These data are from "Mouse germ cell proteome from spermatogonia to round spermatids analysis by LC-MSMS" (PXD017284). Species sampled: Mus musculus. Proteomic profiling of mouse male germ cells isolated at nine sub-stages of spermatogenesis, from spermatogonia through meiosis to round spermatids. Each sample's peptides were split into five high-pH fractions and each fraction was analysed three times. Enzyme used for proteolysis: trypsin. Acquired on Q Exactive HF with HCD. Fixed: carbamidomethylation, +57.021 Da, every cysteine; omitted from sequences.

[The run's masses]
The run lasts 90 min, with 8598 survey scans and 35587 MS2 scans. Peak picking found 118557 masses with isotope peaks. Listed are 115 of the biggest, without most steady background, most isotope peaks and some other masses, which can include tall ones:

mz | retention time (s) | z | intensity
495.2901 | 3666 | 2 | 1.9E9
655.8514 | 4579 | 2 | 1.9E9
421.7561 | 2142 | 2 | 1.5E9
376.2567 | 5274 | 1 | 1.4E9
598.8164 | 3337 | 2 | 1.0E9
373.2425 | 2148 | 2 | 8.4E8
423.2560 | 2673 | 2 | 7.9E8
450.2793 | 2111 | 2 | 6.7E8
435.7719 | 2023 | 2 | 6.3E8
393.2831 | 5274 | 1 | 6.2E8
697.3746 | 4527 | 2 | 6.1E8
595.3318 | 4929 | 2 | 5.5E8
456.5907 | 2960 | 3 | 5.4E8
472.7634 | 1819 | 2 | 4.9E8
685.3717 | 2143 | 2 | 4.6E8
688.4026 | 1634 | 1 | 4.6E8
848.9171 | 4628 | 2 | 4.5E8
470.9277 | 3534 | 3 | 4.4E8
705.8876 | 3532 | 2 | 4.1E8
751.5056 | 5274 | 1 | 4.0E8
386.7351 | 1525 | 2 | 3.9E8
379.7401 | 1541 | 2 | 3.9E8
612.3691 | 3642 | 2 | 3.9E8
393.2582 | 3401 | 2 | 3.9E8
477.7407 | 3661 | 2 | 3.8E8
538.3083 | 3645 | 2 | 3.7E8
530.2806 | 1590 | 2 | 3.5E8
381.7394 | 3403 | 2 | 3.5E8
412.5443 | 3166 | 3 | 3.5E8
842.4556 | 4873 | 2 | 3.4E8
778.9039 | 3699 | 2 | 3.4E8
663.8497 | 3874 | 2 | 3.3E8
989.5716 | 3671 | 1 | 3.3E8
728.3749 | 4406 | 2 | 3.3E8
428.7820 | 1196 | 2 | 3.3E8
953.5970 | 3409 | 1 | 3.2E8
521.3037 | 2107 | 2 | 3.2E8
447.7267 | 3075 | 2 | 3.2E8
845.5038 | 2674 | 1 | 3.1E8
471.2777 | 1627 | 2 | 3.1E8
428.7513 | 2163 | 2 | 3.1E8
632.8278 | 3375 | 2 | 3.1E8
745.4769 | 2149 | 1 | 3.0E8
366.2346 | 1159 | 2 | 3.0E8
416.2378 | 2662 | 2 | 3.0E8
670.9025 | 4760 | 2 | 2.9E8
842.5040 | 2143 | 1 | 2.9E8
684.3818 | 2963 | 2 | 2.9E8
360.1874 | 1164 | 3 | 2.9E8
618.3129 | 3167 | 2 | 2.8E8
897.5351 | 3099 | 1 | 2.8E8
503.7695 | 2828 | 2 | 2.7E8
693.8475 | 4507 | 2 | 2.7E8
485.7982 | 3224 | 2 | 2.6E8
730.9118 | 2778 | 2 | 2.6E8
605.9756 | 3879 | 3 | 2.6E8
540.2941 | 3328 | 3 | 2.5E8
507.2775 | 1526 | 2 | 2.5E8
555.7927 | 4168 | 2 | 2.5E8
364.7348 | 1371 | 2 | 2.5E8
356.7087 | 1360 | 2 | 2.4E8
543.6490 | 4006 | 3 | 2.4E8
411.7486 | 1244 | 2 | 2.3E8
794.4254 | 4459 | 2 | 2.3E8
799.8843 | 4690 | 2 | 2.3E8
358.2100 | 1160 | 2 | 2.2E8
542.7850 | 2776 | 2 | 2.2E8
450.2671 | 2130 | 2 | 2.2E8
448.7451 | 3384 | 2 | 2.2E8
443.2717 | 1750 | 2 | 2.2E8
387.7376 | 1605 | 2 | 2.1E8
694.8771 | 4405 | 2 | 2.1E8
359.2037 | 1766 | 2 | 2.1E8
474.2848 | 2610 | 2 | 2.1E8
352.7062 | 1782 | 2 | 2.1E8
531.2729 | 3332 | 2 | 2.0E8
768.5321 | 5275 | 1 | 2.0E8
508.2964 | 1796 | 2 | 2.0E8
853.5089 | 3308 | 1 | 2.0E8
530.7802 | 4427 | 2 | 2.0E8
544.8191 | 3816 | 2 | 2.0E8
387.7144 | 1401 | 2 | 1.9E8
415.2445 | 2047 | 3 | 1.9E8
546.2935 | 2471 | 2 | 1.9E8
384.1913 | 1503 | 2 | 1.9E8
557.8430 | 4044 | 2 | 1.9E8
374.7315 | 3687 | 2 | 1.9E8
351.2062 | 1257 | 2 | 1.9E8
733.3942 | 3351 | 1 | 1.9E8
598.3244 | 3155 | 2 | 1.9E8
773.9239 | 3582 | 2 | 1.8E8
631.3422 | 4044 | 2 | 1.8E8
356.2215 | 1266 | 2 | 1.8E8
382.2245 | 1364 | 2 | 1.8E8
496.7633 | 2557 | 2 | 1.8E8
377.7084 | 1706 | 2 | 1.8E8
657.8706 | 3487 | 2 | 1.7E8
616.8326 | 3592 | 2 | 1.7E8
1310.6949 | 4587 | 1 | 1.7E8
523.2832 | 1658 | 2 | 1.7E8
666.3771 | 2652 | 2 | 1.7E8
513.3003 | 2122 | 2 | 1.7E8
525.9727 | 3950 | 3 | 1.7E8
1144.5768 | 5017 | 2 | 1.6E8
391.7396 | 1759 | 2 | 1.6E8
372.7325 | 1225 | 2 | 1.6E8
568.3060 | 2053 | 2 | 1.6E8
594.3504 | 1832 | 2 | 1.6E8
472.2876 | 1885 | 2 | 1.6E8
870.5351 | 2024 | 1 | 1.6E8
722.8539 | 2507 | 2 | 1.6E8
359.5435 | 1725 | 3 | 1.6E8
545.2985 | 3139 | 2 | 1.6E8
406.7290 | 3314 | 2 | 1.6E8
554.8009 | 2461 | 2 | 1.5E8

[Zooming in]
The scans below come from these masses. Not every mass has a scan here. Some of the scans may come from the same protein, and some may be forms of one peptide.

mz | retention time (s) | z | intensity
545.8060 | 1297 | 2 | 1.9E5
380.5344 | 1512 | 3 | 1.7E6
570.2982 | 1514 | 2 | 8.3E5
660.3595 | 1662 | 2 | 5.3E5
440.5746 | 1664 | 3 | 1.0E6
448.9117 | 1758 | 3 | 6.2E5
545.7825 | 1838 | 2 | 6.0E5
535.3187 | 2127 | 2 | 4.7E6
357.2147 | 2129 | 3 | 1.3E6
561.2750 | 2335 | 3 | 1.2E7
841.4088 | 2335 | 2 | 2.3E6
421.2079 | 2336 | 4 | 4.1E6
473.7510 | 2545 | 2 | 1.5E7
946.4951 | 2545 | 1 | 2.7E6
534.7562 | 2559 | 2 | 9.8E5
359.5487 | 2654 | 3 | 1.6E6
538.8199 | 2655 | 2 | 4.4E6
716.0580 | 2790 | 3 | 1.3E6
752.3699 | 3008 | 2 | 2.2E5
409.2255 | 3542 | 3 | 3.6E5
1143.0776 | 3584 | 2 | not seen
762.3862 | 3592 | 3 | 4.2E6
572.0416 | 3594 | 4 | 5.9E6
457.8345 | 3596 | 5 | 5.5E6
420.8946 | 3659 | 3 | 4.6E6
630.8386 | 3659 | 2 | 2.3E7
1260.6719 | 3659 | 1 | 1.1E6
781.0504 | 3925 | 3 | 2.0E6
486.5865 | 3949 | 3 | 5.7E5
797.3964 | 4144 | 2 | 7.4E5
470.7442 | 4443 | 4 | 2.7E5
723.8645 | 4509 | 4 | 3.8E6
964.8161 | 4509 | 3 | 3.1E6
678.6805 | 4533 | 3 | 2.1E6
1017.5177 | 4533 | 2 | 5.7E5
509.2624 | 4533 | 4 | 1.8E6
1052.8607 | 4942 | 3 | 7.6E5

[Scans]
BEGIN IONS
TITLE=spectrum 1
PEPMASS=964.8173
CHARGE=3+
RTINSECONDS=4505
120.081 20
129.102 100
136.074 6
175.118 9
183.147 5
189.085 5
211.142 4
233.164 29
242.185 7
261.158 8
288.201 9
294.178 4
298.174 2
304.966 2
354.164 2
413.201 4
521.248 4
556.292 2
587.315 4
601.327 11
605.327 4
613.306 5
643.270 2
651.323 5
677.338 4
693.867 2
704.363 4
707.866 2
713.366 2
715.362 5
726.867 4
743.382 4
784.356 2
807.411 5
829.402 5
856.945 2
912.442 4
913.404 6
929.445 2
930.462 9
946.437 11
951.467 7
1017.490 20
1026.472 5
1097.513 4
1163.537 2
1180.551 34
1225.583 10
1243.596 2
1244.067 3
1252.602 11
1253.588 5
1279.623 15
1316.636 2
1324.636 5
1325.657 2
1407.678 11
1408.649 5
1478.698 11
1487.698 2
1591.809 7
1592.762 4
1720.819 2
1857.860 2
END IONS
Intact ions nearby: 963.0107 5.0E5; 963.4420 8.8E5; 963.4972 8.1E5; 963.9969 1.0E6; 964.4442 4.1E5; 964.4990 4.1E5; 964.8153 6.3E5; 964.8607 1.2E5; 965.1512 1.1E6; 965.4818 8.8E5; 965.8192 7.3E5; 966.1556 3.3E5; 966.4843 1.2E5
Identified fragments: {"175.118": "y1", "288.201": "y2", "601.327": "y5", "715.362": "y6", "829.402": "y7", "930.462": "y8", "1017.490": "y9", "1180.551": "y10", "1279.623": "y11", "1407.678": "y12", "1478.698": "y13", "1591.809": "y14", "1720.819": "y15", "1857.860": "y16", "929.445": "y16^2", "1252.602": "y22^2", "1316.636": "y23^2", "261.158": "b2", "651.323": "b11^2", "707.866": "b12^2", "743.382": "b13^2", "807.411": "b14^2", "856.945": "b15^2", "912.442": "y8-H2O", "1163.537": "y10-NH3", "1243.596": "y22-H2O^2", "1244.067": "y22-NH3^2", "233.164": "a2", "183.147": "int. PL-CO", "189.085": "int. ST", "211.142": "int. PL", "242.185": "int. IK", "298.174": "int. PLS", "413.201": "int. PLSN[+0.9840]", "120.081": "imm(F)", "136.074": "imm(Y)"}
Rank 1: FIKPLSN[+0.9840]AYHELAQVYSTNNPSELR (fairly confident)
Source protein: COP9 signalosome complex subunit 3 (Cops3, O88543)

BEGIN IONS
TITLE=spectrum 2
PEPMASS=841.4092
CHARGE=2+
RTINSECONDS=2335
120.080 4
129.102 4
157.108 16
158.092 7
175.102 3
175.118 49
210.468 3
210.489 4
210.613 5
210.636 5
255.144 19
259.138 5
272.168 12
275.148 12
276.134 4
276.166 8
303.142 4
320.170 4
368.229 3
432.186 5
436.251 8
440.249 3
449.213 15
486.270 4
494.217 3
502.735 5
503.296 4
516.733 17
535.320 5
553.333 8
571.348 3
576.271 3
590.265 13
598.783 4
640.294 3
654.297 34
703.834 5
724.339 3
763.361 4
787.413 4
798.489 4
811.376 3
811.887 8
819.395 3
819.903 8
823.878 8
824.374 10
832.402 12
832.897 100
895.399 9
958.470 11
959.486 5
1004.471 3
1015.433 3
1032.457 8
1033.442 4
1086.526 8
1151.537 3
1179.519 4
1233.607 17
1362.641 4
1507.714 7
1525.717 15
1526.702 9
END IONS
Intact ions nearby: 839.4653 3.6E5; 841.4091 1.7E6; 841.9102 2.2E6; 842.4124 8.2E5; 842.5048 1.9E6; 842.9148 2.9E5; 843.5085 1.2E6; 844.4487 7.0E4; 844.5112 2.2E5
Identified fragments: {"175.118": "y1", "276.166": "y2", "503.296": "y4", "787.413": "y6", "958.470": "y8", "1086.526": "y9", "1233.607": "y10", "1362.641": "y11", "1525.717": "y12", "763.361": "y12^2", "320.170": "b2", "449.213": "b3", "724.339": "b5", "895.399": "b7", "1032.457": "b8", "516.733": "b8^2", "1179.519": "b9", "590.265": "b9^2", "654.297": "b10^2", "703.834": "b11^2", "1507.714": "b12", "157.108": "y1-H2O", "158.092": "y1-NH3", "259.138": "y2-NH3", "486.270": "y4-NH3", "303.142": "b2-NH3", "432.186": "b3-NH3", "1015.433": "b8-NH3", "1004.471": "a8", "1151.537": "a9", "832.402": "precursor-H2O^2", "832.897": "precursor-NH3^2", "276.134": "int. FQ", "120.080": "imm(F)"}
Rank 1: RYEFQGNHFQVTR (confident)
Source protein: Dipeptidyl peptidase 3 (Dpp3, Q99KK7)

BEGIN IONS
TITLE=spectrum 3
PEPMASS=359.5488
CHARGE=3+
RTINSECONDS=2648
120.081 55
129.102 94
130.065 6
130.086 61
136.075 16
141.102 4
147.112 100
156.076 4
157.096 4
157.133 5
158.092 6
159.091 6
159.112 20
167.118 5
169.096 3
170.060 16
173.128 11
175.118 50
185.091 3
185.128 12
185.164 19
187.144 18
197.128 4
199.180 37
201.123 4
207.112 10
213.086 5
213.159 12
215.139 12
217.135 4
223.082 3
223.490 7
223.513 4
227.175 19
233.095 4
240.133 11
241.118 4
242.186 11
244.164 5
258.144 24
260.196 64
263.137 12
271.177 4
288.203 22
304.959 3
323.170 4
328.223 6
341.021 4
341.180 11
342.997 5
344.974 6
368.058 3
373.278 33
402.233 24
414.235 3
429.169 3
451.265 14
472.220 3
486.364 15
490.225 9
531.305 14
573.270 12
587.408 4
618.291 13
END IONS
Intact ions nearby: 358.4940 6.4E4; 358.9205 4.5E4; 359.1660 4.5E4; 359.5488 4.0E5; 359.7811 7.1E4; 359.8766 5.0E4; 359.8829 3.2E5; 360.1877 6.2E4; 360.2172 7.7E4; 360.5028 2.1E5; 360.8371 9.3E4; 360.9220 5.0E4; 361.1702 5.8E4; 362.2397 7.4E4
Identified fragments: {"147.112": "y1", "260.196": "y2", "373.278": "y3", "187.144": "y3^2", "486.364": "y4", "587.408": "y5", "258.144": "b2", "490.225": "b4", "129.102": "y1-H2O", "130.086": "y1-NH3", "242.186": "y2-H2O", "240.133": "b2-H2O", "241.118": "b2-NH3", "341.180": "b3-H2O", "472.220": "b4-H2O", "573.270": "b5-H2O", "328.223": "int. TLI"}
Rank 1: KETMTLILK (confident)
Source protein: Ribosomal protein S6 kinase alpha-1 (Rps6ka1, P18653)

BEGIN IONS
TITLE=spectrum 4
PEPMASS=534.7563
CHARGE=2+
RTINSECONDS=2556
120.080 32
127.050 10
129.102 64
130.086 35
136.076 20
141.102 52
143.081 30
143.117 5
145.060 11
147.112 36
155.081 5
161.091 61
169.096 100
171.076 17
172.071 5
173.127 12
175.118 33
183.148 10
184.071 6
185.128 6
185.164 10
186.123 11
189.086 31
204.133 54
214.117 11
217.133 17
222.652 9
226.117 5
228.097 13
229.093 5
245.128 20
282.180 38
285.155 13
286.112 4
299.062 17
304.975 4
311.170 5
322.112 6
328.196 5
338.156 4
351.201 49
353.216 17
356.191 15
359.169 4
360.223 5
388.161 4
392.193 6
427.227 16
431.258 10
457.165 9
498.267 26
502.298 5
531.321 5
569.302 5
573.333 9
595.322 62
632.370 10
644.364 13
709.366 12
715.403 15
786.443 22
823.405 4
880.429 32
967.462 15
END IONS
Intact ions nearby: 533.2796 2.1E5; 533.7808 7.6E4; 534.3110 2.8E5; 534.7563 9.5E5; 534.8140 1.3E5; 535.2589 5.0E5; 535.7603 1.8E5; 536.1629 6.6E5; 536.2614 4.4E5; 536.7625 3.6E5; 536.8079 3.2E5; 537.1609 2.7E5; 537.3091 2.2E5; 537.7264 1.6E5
Identified fragments: {"147.112": "y1", "204.133": "y2", "351.201": "y3", "498.267": "y4", "595.322": "y5", "709.366": "y6", "823.405": "y7", "880.429": "y8", "967.462": "y9", "189.086": "b2", "129.102": "y1-H2O", "130.086": "y1-NH3", "186.123": "y2-H2O", "171.076": "b2-H2O", "228.097": "b3-H2O", "457.165": "b5-NH3", "161.091": "a2", "127.050": "int. SG-H2O", "145.060": "int. SG", "172.071": "int. GN", "217.133": "int. PF-CO", "229.093": "int. NN", "245.128": "int. PF", "286.112": "int. GNN", "359.169": "int. NPF", "392.193": "int. PFF", "120.080": "imm(F)"}
Rank 1: TSGNNPFFGK (confident)
Source protein: Protein DOP1B (Dop1b, Q3UHQ6)

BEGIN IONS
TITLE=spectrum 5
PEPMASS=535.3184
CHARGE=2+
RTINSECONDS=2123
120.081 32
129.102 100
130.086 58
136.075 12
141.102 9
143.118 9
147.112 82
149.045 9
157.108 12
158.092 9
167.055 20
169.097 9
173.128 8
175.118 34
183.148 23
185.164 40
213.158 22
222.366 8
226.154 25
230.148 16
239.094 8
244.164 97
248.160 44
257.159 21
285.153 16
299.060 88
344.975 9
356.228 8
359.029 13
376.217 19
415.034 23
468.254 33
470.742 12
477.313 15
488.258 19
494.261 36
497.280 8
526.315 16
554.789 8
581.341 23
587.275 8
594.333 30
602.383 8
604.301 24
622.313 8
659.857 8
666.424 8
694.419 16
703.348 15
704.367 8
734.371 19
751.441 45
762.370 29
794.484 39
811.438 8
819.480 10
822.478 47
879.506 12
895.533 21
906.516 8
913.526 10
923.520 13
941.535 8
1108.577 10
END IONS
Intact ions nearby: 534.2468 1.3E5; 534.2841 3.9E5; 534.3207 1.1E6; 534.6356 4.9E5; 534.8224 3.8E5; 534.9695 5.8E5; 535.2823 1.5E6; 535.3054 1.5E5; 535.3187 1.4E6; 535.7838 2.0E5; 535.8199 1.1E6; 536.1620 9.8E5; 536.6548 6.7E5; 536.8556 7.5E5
Identified fragments: {"147.112": "y1", "248.160": "y2", "376.217": "y4", "602.383": "y6", "913.526": "y9", "468.254": "b4", "581.341": "b5", "694.419": "b6", "751.441": "b7", "822.478": "b8", "923.520": "b9", "129.102": "y1-H2O", "130.086": "y1-NH3", "230.148": "y2-H2O", "666.424": "a6", "794.484": "a8", "895.533": "a9", "526.315": "precursor-H2O^2"}
Rank 1: RPVDLLGATK (confident)
Source protein: Protein DOP1B (Dop1b, Q3UHQ6)

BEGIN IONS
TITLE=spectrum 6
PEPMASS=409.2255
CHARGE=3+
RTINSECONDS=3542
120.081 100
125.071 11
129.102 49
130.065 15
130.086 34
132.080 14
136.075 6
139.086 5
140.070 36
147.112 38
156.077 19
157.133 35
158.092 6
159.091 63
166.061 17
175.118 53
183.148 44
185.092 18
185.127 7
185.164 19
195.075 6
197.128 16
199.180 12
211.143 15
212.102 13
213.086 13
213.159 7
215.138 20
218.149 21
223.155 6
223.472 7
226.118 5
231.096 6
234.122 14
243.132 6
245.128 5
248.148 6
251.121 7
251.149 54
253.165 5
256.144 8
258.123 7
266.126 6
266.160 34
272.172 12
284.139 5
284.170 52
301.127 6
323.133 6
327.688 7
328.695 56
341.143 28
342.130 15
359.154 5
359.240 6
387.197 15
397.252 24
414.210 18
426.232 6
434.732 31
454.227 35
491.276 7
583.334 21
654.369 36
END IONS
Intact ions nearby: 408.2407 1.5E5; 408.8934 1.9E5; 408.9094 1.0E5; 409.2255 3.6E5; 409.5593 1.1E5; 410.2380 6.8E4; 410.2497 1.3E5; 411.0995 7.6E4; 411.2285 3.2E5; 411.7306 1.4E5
Identified fragments: {"147.112": "y1", "284.170": "y2", "397.252": "y3", "583.334": "y4", "654.369": "y5", "327.688": "y5^2", "359.154": "b3", "129.102": "y1-H2O", "130.086": "y1-NH3", "266.160": "y2-H2O", "212.102": "b2-H2O", "213.086": "b2-NH3", "341.143": "b3-H2O", "342.130": "b3-NH3", "454.227": "b4-H2O", "159.091": "imm(W)"}
Rank 1: QTELVAWLHK at M+1 (fairly confident) / FPIPDLRPDR (doubtful)
More than one peptide fits the precursor and some of the fragments.

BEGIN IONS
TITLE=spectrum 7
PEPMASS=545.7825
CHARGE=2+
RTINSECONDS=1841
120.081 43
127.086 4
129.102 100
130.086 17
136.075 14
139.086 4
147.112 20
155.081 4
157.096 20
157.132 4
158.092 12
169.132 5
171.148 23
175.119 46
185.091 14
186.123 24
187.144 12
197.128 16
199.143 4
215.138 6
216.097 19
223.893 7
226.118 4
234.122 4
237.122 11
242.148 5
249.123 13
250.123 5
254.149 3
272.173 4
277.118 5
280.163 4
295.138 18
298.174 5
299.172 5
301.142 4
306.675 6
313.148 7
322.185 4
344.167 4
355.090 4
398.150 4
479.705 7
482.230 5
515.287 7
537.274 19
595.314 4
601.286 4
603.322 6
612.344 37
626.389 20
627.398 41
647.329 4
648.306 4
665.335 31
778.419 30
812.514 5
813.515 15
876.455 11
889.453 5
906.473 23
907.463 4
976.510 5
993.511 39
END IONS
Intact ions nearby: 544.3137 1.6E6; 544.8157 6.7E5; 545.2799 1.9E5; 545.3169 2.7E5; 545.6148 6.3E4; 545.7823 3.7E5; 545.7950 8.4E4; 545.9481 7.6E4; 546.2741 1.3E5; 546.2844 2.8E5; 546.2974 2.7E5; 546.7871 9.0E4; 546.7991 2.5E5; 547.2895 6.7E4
Identified fragments: {"175.119": "y1", "322.185": "y2", "537.274": "y4", "665.335": "y5", "778.419": "y6", "906.473": "y7", "993.511": "y8", "185.091": "b2", "313.148": "b3", "158.092": "y1-NH3", "647.329": "y5-H2O", "648.306": "y5-NH3", "889.453": "y7-NH3", "295.138": "b3-H2O", "157.096": "a2", "120.081": "imm(F)"}
Rank 1: PSQLQSQFR (confident)
Source protein: Superkiller complex protein 2 (Skic2, Q6NZR5)

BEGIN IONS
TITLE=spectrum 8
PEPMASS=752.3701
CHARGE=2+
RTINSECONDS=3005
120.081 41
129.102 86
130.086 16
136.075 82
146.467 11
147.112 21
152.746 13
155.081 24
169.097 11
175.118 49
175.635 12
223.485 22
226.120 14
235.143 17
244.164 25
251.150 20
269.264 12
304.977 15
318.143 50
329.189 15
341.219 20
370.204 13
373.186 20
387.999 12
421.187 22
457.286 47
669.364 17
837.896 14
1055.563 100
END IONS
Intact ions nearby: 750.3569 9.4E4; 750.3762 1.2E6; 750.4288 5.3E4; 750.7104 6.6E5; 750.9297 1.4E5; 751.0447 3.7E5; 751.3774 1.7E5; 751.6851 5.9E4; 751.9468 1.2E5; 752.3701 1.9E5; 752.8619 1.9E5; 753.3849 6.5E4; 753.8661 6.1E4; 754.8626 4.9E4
Identified fragments: {"175.118": "y1", "329.189": "y3", "457.286": "y4", "669.364": "y6", "1055.563": "y10", "318.143": "b3", "155.081": "int. PG", "169.097": "int. PA", "120.081": "imm(F)", "136.075": "imm(Y)"}
Rank 1: YPGMPAFAPDKPGR (fairly confident)
Source protein: Serum paraoxonase/lactonase 3 (Pon3, Q62087)

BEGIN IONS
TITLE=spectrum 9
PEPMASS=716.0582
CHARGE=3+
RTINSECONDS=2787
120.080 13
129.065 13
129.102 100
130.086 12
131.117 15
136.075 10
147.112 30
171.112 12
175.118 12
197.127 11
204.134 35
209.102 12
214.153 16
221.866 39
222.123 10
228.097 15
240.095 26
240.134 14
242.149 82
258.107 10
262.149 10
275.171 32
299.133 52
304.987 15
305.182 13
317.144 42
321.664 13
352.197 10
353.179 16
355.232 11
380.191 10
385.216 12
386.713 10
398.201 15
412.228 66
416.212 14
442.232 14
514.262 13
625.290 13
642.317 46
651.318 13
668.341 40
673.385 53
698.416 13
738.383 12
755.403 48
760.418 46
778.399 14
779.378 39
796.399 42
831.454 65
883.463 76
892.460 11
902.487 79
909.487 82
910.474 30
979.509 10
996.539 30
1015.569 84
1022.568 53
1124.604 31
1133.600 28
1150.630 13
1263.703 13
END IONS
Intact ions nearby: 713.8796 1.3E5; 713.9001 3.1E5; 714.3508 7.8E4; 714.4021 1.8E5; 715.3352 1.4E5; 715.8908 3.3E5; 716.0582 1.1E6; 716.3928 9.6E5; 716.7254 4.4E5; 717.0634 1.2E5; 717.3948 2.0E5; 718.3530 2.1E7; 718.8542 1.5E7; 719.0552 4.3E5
Identified fragments: {"147.112": "y1", "204.134": "y2", "275.171": "y3", "412.228": "y4", "668.341": "y6", "796.399": "y7", "909.487": "y8", "1022.568": "y9", "1150.630": "y10", "1263.703": "y11", "385.216": "b3", "514.262": "b4", "642.317": "b5", "321.664": "b5^2", "755.403": "b6", "883.463": "b7", "442.232": "b7^2", "996.539": "b8", "1124.604": "b9", "129.102": "y1-H2O", "130.086": "y1-NH3", "651.318": "y6-NH3", "779.378": "y7-NH3", "892.460": "y8-NH3", "1133.600": "y10-NH3", "240.134": "b2-NH3", "120.080": "b2-H2O^2", "625.290": "b5-NH3", "738.383": "b6-NH3", "979.509": "b8-NH3", "129.065": "int. AG", "209.102": "int. HA", "214.153": "int. QL-CO", "240.095": "int. QE-H2O", "242.149": "int. QL", "258.107": "int. QE", "355.232": "int. LQL"}
Rank 1: KQQEQLQLQLLQQQHAGK (confident)
Source protein: Forkhead box protein P1 (Foxp1, P58462)

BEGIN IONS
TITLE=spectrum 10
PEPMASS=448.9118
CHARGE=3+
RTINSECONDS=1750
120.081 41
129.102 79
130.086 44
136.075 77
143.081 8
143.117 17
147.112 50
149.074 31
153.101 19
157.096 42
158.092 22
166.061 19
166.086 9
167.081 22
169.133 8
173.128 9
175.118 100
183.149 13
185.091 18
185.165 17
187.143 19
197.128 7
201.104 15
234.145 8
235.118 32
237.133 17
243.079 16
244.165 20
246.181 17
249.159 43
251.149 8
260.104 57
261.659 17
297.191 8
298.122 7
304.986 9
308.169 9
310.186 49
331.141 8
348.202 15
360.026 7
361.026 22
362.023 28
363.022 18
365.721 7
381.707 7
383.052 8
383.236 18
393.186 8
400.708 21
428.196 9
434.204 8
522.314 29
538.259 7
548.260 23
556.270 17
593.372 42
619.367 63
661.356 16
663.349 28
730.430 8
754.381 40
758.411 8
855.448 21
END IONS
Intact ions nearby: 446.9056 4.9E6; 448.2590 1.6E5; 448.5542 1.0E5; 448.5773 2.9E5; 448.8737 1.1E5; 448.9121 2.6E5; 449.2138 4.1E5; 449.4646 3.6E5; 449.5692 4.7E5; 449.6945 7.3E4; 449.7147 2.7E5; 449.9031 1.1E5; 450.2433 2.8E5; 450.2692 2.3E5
Identified fragments: {"147.112": "y1", "246.181": "y2", "383.236": "y3", "593.372": "y5", "297.191": "y5^2", "730.430": "y6", "365.721": "y6^2", "185.091": "b2", "129.102": "y1-H2O", "130.086": "y1-NH3", "167.081": "b2-H2O", "298.122": "b3-H2O", "157.096": "a2"}
Rank 1: SPMQAVHPIHVK at M+1 (confident)
Source protein: Forkhead box protein P1 (Foxp1, P58462)

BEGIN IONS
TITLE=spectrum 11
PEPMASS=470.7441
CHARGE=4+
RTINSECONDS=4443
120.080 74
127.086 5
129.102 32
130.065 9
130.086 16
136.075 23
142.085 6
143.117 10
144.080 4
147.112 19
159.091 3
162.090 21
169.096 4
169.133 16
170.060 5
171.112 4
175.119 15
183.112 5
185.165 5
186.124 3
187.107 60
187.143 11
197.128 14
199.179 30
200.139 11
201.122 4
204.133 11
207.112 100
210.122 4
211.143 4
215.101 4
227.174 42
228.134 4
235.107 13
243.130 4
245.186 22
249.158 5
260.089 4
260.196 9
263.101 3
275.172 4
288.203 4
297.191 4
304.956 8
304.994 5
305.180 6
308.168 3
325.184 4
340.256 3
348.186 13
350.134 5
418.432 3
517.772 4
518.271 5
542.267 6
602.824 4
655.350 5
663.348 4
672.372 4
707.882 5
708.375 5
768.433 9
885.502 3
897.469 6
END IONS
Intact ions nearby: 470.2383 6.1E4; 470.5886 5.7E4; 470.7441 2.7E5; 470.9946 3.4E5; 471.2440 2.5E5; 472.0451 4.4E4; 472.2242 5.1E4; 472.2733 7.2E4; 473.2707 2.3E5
Identified fragments: {"147.112": "y1", "204.133": "y2", "348.186": "y4", "542.267": "y6", "655.350": "y7", "768.433": "y8", "897.469": "y9", "517.772": "y10^2", "602.824": "y12^2", "235.107": "b2", "350.134": "b3", "129.102": "y1-H2O", "130.086": "y1-NH3", "186.124": "y2-H2O", "187.107": "y2-NH3", "207.112": "a2", "143.117": "int. GL-CO", "171.112": "int. GL", "199.179": "int. LL-CO", "200.139": "int. VQ-CO", "215.101": "int. DV", "227.174": "int. LL", "228.134": "int. VQ", "263.101": "int. FD", "308.168": "int. GLH", "120.080": "imm(F)"}
Rank 1: SFDVQVGLHELLGHGSGK (confident)
Source protein: Dipeptidyl peptidase 3 (Dpp3, Q99KK7)

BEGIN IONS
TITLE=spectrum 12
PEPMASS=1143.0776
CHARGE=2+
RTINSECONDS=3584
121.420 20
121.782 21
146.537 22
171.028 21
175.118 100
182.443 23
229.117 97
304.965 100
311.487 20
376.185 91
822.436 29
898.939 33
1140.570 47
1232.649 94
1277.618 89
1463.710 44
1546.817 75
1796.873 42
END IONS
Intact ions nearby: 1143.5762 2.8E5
Identified fragments: {"175.118": "y1", "1140.570": "y12", "1277.618": "y13", "1463.710": "y14", "1796.873": "y17", "898.939": "y17^2", "229.117": "b2", "376.185": "b3", "822.436": "b7"}
Rank 1: VEFLPVHWHSALGGHATGVDR (fairly confident)
Source protein: SEC23-interacting protein (Sec23ip, Q6NZC7)

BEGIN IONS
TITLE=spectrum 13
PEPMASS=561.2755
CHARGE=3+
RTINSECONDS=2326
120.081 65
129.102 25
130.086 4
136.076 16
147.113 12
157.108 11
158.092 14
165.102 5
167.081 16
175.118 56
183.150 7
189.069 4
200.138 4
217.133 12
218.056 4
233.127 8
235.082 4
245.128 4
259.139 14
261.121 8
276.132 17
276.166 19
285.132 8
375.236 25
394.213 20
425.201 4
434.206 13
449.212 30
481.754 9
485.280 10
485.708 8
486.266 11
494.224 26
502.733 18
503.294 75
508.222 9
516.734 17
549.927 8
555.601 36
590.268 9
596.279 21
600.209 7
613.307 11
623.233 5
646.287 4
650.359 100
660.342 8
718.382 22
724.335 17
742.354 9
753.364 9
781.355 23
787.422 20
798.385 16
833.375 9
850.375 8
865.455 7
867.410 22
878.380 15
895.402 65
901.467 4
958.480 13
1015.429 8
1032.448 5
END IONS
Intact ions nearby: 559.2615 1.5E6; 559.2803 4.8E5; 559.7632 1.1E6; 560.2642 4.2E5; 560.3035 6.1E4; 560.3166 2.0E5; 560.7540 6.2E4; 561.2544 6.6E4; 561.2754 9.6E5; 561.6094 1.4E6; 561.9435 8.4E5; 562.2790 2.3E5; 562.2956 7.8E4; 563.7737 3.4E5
Same neutral mass as scan 2, at another charge and at about the same time. Shared peaks include scan 2's b7, b8^2, b9^2, y1, y2, y4, y6 and y8.
Identified fragments: {"175.118": "y1", "276.166": "y2", "375.236": "y3", "503.294": "y4", "650.359": "y5", "787.422": "y6", "394.213": "y6^2", "901.467": "y7", "958.480": "y8", "449.212": "b3", "596.279": "b4", "724.335": "b5", "781.355": "b6", "895.402": "b7", "516.734": "b8^2", "590.268": "b9^2", "157.108": "y1-H2O", "158.092": "y1-NH3", "259.139": "y2-NH3", "485.280": "y4-H2O", "486.266": "y4-NH3", "878.380": "b7-NH3", "1015.429": "b8-NH3", "508.222": "b8-NH3^2", "753.364": "a6", "867.410": "a7", "555.601": "precursor-NH3^3", "276.132": "int. FQ", "285.132": "int. HF", "120.081": "imm(F)", "136.076": "imm(Y)"}
Rank 1: RYEFQGNHFQVTR (confident)
Source protein: Dipeptidyl peptidase 3 (Dpp3, Q99KK7)

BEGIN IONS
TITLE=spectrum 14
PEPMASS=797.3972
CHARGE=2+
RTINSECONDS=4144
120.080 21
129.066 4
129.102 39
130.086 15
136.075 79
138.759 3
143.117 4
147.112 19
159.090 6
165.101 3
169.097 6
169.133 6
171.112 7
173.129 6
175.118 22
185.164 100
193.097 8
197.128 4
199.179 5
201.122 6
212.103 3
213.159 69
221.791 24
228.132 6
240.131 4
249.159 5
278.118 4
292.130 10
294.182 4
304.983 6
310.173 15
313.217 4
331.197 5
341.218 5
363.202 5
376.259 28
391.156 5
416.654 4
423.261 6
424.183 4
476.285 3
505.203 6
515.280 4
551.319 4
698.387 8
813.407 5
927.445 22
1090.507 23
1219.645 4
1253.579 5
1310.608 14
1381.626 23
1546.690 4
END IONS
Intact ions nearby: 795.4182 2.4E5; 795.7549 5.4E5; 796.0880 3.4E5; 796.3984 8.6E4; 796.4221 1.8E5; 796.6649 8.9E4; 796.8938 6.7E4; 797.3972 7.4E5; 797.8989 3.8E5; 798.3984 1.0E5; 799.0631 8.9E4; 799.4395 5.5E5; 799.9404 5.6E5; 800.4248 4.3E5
Identified fragments: {"147.112": "y1", "310.173": "y2", "423.261": "y3", "551.319": "y4", "698.387": "y5", "813.407": "y6", "927.445": "y7", "1090.507": "y8", "1253.579": "y9", "1310.608": "y10", "1381.626": "y11", "213.159": "b2", "341.218": "b4", "129.102": "y1-H2O", "130.086": "y1-NH3", "185.164": "a2", "129.066": "int. AG", "143.117": "int. VA-CO", "171.112": "int. VA", "228.132": "int. VAG", "292.130": "int. AGY", "391.156": "int. DFQ", "505.203": "int. NDFQ", "120.080": "imm(F)", "136.075": "imm(Y)"}
Rank 1: LVAGYYNDFQIYK (confident)
Source protein: Methionine--tRNA ligase, mitochondrial (Mars2, Q499X9)

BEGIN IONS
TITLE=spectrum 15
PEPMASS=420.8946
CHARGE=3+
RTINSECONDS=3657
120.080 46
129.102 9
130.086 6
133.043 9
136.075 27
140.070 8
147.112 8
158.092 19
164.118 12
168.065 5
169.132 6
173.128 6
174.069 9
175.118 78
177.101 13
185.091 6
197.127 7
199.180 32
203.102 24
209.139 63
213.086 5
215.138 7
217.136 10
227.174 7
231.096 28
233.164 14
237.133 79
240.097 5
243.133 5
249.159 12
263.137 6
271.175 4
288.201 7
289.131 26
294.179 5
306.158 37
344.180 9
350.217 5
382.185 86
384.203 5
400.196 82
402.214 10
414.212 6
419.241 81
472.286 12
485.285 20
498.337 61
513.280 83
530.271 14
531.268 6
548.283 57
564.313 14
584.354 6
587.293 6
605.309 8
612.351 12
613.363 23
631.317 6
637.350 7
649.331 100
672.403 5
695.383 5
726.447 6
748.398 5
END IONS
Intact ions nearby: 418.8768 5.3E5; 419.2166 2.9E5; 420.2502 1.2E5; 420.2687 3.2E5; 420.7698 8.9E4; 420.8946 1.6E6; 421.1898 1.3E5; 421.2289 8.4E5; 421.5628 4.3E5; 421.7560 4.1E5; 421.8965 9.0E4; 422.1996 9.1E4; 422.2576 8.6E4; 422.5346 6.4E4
Identified fragments: {"175.118": "y1", "306.158": "y2", "419.241": "y3", "548.283": "y4", "649.331": "y5", "748.398": "y6", "237.133": "b2", "400.196": "b3", "513.280": "b4", "612.351": "b5", "158.092": "y1-NH3", "289.131": "y2-NH3", "402.214": "y3-NH3", "530.271": "y4-H2O", "631.317": "y5-H2O", "382.185": "b3-H2O", "695.383": "b6-H2O", "209.139": "a2", "485.285": "a4", "584.354": "a5", "203.102": "int. TE-CO", "213.086": "int. TE-H2O", "215.138": "int. EL-CO", "231.096": "int. TE", "243.133": "int. EL", "263.137": "int. VY", "344.180": "int. TEL", "136.075": "imm(Y)"}
Rank 1: HVYLVTELMR (confident)
Source protein: Ribosomal protein S6 kinase alpha-1 (Rps6ka1, P18653)

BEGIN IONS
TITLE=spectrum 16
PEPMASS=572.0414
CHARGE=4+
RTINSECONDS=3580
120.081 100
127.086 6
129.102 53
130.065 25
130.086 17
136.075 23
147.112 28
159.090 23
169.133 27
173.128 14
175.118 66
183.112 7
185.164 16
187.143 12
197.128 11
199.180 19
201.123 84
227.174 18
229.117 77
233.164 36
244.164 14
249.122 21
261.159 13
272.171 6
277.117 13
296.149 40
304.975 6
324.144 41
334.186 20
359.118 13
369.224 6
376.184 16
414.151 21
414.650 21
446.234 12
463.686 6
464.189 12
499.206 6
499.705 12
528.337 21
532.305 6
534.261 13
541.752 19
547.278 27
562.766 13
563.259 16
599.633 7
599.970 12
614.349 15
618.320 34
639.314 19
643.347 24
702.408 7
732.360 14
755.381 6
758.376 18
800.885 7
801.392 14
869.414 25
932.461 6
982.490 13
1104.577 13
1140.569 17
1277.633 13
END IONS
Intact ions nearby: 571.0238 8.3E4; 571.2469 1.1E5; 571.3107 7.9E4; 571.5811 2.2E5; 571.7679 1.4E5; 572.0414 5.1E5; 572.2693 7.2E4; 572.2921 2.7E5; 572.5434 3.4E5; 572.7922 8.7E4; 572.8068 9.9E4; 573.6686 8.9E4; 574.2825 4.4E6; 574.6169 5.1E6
Same neutral mass as scan 12, in a different charge state and at about the same time. Shared peaks include that scan's b2, b3, y1, y12 and y13.
Identified fragments: {"175.118": "y1", "446.234": "y4", "547.278": "y5", "618.320": "y6", "755.381": "y7", "869.414": "y9", "982.490": "y10", "1140.569": "y12", "1277.633": "y13", "639.314": "y13^2", "732.360": "y14^2", "800.885": "y15^2", "534.261": "y15^3", "599.633": "y17^3", "229.117": "b2", "376.184": "b3", "201.123": "a2", "169.133": "int. PV-CO", "197.128": "int. PV", "233.164": "int. FL-CO", "249.122": "int. EF-CO", "261.159": "int. FL", "277.117": "int. EF", "296.149": "int. HW-CO", "324.144": "int. HW", "334.186": "int. PVH", "120.081": "imm(F)", "159.090": "imm(W)", "599.970": "y17^3 M+1"}
Rank 1: VEFLPVHWHSALGGHATGVDR (confident)
Source protein: SEC23-interacting protein (Sec23ip, Q6NZC7)

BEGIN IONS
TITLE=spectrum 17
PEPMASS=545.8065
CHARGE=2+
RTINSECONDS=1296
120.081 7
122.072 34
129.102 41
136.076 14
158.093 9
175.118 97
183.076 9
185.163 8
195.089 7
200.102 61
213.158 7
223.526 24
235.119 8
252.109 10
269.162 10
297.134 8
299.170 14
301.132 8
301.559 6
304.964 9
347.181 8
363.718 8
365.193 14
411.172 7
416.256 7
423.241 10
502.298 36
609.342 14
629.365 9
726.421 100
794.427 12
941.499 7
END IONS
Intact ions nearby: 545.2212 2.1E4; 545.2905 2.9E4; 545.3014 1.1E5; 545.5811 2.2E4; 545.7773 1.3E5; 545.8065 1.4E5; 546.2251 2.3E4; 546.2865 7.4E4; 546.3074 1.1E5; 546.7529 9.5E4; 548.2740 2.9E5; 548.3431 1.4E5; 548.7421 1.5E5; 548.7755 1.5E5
Identified fragments: {"175.118": "y1", "416.256": "y4", "629.365": "y6", "726.421": "y7", "363.718": "y7^2", "365.193": "b3", "423.241": "b8^2", "158.093": "y1-NH3", "347.181": "b3-H2O", "235.119": "int. HP", "252.109": "int. NH"}
Rank 1: LNHPNVVAAR (confident)
Source protein: Inhibitor of nuclear factor kappa-B kinase subunit beta (Ikbkb, O88351)

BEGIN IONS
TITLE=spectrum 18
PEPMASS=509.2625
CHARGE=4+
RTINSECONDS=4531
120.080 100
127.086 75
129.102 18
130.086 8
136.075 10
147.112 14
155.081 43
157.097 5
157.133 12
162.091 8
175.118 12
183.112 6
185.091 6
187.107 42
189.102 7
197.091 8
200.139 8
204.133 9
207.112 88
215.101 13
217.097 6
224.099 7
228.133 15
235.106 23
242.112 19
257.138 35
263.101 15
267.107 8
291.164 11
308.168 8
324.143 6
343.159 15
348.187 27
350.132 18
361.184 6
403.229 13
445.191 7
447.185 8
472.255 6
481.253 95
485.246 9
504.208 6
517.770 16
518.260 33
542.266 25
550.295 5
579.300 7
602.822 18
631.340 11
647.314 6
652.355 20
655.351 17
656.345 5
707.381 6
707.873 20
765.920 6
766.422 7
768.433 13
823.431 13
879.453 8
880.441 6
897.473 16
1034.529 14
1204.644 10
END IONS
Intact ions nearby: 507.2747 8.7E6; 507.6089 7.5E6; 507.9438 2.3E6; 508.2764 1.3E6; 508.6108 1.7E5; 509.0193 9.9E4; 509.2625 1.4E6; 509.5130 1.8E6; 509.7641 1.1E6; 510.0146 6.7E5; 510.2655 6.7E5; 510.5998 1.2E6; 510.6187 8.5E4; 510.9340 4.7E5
Relative to scan 11, the neutral mass is about 154.07 Da heavier. Shared peaks include scan 11's y2, y4, y6, y7, y8, y9, y10^2 and y12^2. Shifted by that mass: that scan's b3 to 504.208 (b5 here).
Identified fragments: {"147.112": "y1", "204.133": "y2", "291.164": "y3", "348.187": "y4", "485.246": "y5", "542.266": "y6", "655.351": "y7", "768.433": "y8", "897.473": "y9", "1034.529": "y10", "517.770": "y10^2", "1204.644": "y12", "602.822": "y12^2", "652.355": "y13^2", "765.920": "y15^2", "823.431": "y16^2", "155.081": "b2", "242.112": "b3", "504.208": "b5", "129.102": "y1-H2O", "130.086": "y1-NH3", "187.107": "y2-NH3", "880.441": "y9-NH3", "707.381": "y14-H2O^2", "707.873": "y14-NH3^2", "224.099": "b3-H2O", "127.086": "a2", "157.097": "int. VG", "185.091": "int. PS", "200.139": "int. VQ-CO", "207.112": "int. SF-CO", "215.101": "int. DV", "217.097": "int. SF-H2O", "228.133": "int. VQ", "235.106": "int. SF", "263.101": "int. FD", "267.107": "int. HE", "308.168": "int. GLH", "343.159": "int. DVQ", "350.132": "int. SFD", "447.185": "int. PSFD", "120.080": "imm(F)", "766.422": "y15^2 M+1"}
Rank 1: GPSFDVQVGLHELLGHGSGK (confident)
Source protein: Dipeptidyl peptidase 3 (Dpp3, Q99KK7)

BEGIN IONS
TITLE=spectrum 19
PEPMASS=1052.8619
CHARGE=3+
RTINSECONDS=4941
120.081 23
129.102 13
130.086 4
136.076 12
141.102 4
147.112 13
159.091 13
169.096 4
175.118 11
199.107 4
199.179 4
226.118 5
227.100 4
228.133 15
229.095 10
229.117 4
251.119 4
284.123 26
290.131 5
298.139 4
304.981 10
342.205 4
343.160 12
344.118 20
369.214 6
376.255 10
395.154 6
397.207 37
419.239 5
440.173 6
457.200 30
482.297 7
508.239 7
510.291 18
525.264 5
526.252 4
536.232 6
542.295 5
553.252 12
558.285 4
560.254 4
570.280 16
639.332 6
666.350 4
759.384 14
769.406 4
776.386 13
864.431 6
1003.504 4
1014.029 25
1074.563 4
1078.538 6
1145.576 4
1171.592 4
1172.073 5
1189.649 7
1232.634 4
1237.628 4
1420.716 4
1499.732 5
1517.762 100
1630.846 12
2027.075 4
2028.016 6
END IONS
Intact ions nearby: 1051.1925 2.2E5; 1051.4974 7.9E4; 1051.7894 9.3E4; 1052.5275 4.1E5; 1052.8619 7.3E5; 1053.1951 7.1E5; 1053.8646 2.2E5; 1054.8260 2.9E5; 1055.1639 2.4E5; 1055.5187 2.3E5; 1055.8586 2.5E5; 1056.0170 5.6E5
Identified fragments: {"147.112": "y1", "525.264": "y5", "776.386": "y8", "1074.563": "y11", "1232.634": "y13", "1420.716": "y15", "1517.762": "y16", "759.384": "y16^2", "1630.846": "y17", "1014.029": "y21^2", "1078.538": "y22^2", "1171.592": "y23^2", "228.133": "b2", "457.200": "b4", "570.280": "b5", "129.102": "y1-H2O", "130.086": "y1-NH3", "508.239": "y5-NH3", "1499.732": "y16-H2O", "440.173": "b4-NH3", "553.252": "b5-NH3", "666.350": "b6-NH3", "141.102": "int. PA-CO", "169.096": "int. PA", "199.107": "int. PT", "227.100": "int. EP", "229.117": "int. DL", "284.123": "int. PAD", "298.139": "int. EPA", "343.160": "int. NDL", "344.118": "int. NND", "397.207": "int. PADL", "510.291": "int. PADLL", "560.254": "int. LMWE", "120.081": "imm(F)", "159.091": "imm(W)"}
Rank 1: INNDLLMWEPADLLPTSSAAARPPGSSGFK at M+1 (fairly confident)
Source protein: Autophagy-related protein 2 homolog A (Atg2a, Q6P4T0)

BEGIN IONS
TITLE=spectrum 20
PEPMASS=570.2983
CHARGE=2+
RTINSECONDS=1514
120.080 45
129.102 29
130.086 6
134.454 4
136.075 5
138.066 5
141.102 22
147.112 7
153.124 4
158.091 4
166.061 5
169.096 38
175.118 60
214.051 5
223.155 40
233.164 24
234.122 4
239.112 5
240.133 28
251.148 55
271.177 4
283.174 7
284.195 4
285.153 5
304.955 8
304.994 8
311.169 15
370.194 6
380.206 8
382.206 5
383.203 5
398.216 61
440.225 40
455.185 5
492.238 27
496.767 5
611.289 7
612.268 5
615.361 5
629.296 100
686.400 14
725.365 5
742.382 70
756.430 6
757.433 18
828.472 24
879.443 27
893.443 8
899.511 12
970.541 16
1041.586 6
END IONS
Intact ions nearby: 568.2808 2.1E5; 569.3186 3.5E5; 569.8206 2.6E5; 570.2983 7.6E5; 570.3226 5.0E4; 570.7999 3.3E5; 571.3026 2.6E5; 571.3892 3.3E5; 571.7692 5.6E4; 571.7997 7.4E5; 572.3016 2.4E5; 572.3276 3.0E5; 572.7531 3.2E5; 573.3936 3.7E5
Identified fragments: {"175.118": "y1", "492.238": "y4", "629.296": "y5", "742.382": "y6", "879.443": "y7", "440.225": "y7^2", "496.767": "y8^2", "398.216": "b3", "158.091": "y1-NH3", "611.289": "y5-H2O", "612.268": "y5-NH3", "725.365": "y6-NH3", "380.206": "b3-H2O", "233.164": "a2", "223.155": "int. LH-CO", "239.112": "int. HT", "251.148": "int. LH", "455.185": "int. HTSE", "120.080": "imm(F)"}
Rank 1: FLHLHTSER (confident)
Source protein: Autophagy-related protein 2 homolog A (Atg2a, Q6P4T0)

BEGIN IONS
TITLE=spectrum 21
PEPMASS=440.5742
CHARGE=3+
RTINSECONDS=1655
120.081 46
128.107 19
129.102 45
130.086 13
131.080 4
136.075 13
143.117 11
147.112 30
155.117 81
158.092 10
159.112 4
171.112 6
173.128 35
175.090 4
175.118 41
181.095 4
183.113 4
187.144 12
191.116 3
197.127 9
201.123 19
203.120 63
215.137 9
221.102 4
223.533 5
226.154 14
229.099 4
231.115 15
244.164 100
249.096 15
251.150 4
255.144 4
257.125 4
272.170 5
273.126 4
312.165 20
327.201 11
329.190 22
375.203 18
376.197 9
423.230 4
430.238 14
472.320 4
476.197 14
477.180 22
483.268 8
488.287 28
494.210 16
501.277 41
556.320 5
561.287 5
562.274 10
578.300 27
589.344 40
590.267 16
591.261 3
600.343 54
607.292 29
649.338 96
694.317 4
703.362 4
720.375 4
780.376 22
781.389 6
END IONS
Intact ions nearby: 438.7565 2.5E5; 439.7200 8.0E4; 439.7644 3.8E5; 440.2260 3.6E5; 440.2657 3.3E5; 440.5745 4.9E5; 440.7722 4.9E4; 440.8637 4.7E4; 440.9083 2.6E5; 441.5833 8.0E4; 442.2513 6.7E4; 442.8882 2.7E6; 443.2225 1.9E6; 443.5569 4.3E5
Identified fragments: {"175.118": "y1", "329.190": "y3", "430.238": "y4", "501.277": "y5", "600.343": "y6", "494.210": "b5", "607.292": "b6", "720.375": "b7", "158.092": "y1-NH3", "312.165": "y3-NH3", "483.268": "y5-H2O", "249.096": "b2-NH3", "476.197": "b5-H2O", "477.180": "b5-NH3", "590.267": "b6-NH3"}
Rank 1: QHGGNIIVATPGR (fairly confident)
Source protein: ATP-dependent RNA helicase DDX55 (Ddx55, Q6ZPL9)

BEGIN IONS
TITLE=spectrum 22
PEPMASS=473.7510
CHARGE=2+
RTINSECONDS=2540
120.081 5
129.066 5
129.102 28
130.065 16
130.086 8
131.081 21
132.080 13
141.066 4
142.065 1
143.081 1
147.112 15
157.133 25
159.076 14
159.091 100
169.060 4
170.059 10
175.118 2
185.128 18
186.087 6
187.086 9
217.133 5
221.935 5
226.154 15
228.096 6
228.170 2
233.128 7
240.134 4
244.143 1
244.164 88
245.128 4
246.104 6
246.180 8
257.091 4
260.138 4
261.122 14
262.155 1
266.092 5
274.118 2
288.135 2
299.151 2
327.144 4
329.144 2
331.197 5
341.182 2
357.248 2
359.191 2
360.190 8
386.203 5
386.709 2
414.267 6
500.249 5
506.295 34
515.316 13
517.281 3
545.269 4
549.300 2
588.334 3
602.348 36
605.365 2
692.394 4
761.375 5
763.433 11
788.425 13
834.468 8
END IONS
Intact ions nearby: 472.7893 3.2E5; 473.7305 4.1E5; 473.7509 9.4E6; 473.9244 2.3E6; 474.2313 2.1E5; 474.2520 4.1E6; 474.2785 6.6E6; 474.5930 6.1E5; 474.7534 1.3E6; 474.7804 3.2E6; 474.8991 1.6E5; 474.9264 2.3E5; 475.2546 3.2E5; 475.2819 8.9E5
Identified fragments: {"147.112": "y1", "244.164": "y2", "357.248": "y3", "414.267": "y4", "515.316": "y5", "602.348": "y6", "788.425": "y7", "159.076": "b2", "129.102": "y1-H2O", "130.086": "y1-NH3", "226.154": "y2-H2O", "386.203": "y7-NH3^2", "141.066": "b2-H2O", "327.144": "b3-H2O", "131.081": "a2", "260.138": "int. TW-CO", "274.118": "int. WS", "288.135": "int. TW", "359.191": "int. STGL", "159.091": "imm(W)"}
Rank 1: GTWSTGLPK (confident)
Source protein: Polyglutamine-binding protein 1 (Pqbp1, Q91VJ5)

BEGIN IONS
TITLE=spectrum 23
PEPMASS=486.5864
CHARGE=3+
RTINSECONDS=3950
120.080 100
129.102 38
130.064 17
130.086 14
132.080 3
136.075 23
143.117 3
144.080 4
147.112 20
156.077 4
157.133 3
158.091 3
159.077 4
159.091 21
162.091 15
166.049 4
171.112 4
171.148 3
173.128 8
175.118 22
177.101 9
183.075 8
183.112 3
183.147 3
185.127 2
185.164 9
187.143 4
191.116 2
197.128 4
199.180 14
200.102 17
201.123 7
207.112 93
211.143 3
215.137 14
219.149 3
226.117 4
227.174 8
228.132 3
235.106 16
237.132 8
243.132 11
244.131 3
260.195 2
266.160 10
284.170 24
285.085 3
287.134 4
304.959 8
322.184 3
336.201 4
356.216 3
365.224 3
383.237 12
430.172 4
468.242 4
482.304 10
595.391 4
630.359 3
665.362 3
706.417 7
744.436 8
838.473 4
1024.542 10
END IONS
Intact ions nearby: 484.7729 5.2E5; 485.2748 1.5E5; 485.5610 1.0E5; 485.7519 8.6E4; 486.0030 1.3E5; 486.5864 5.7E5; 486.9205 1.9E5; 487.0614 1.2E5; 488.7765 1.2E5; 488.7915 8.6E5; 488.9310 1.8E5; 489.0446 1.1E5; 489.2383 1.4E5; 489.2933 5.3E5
Identified fragments: {"147.112": "y1", "284.170": "y2", "383.237": "y3", "482.304": "y4", "595.391": "y5", "838.473": "y7", "1024.542": "y8", "235.106": "b2", "129.102": "y1-H2O", "130.086": "y1-NH3", "266.160": "y2-H2O", "706.417": "y6-NH3", "207.112": "a2", "200.102": "int. AQ", "237.132": "int. VH", "336.201": "int. VVH", "430.172": "int. QWD", "120.080": "imm(F)", "159.091": "imm(W)"}
Rank 1: SFAQWDQLVVHK (confident)
Source protein: DNA-binding protein REPIN1 (Repin1, Q5U4E2)

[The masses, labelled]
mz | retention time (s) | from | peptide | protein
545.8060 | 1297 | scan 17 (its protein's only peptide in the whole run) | LNHPNVVAAR | Ikbkb (rests on one peptide)
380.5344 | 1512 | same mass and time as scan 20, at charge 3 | FLHLHTSER | Atg2a
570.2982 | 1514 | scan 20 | FLHLHTSER | Atg2a
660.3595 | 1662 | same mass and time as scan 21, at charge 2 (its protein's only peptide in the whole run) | QHGGNIIVATPGR | Ddx55 (rests on one peptide)
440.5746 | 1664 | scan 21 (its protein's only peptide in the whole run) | QHGGNIIVATPGR | Ddx55 (rests on one peptide)
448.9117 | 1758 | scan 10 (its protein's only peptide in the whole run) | SPMQAVHPIHVK at M+1 | Foxp1 (rests on one peptide)
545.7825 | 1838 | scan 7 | PSQLQSQFR | Skic2
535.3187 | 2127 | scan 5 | RPVDLLGATK | Dop1b
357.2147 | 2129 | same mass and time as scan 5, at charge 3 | RPVDLLGATK | Dop1b
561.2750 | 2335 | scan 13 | RYEFQGNHFQVTR | Dpp3
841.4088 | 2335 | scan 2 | RYEFQGNHFQVTR | Dpp3
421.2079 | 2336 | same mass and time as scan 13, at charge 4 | RYEFQGNHFQVTR | Dpp3
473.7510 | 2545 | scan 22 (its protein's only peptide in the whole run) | GTWSTGLPK | Pqbp1 (rests on one peptide)
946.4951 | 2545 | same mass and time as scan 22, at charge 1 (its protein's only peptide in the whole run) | GTWSTGLPK | Pqbp1 (rests on one peptide)
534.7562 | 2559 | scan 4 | TSGNNPFFGK | Dop1b
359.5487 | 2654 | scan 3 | KETMTLILK | Rps6ka1
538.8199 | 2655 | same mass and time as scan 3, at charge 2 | KETMTLILK | Rps6ka1
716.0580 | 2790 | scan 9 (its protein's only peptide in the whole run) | KQQEQLQLQLLQQQHAGK | Foxp1 (rests on one peptide)
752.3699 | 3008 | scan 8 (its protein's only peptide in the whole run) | YPGMPAFAPDKPGR | Pon3 (rests on one peptide)
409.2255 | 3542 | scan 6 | QTELVAWLHK at M+1 | -
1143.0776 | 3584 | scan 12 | VEFLPVHWHSALGGHATGVDR | Sec23ip
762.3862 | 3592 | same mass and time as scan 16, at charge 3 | VEFLPVHWHSALGGHATGVDR | Sec23ip
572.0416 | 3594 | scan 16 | VEFLPVHWHSALGGHATGVDR | Sec23ip
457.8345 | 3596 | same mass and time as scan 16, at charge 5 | VEFLPVHWHSALGGHATGVDR | Sec23ip
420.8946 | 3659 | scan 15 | HVYLVTELMR | Rps6ka1
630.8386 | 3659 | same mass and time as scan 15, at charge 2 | HVYLVTELMR | Rps6ka1
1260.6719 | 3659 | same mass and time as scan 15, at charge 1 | HVYLVTELMR | Rps6ka1
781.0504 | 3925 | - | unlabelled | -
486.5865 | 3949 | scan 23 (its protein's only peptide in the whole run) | SFAQWDQLVVHK | Repin1 (rests on one peptide)
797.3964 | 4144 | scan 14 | LVAGYYNDFQIYK | Mars2
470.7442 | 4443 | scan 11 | SFDVQVGLHELLGHGSGK | Dpp3
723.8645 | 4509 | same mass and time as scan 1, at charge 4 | FIKPLSN[+0.9840]AYHELAQVYSTNNPSELR | Cops3
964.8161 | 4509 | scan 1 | FIKPLSN[+0.9840]AYHELAQVYSTNNPSELR | Cops3
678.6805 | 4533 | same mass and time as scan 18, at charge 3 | GPSFDVQVGLHELLGHGSGK | Dpp3
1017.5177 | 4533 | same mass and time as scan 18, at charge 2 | GPSFDVQVGLHELLGHGSGK | Dpp3
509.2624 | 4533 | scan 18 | GPSFDVQVGLHELLGHGSGK | Dpp3
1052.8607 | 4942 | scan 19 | INNDLLMWEPADLLPTSSAAARPPGSSGFK at M+1 | Atg2a

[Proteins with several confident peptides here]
- Scans 2, 11, 13 and 18: 3 peptides of Dipeptidyl peptidase 3 (Dpp3, Q99KK7). These scans cover residues 236-248 and 440-459 of its 738 residues.
- Scans 3 and 15: 2 peptides of Ribosomal protein S6 kinase alpha-1 (Rps6ka1, P18653). These scans cover residues 257-265 and 473-482 of its 724 residues.
- Scans 4 and 5: 2 peptides of Protein DOP1B (Dop1b, Q3UHQ6). These scans cover residues 838-847 and 1645-1654 of its 2295 residues.
- Scans 9 and 10: 2 peptides of Forkhead box protein P1 (Foxp1, P58462). These scans cover residues 178-195 and 653-664 of its 705 residues.
- Scans 19 and 20: 2 peptides of Autophagy-related protein 2 homolog A (Atg2a, Q6P4T0). These scans cover residues 836-865 and 1518-1526 of its 1914 residues.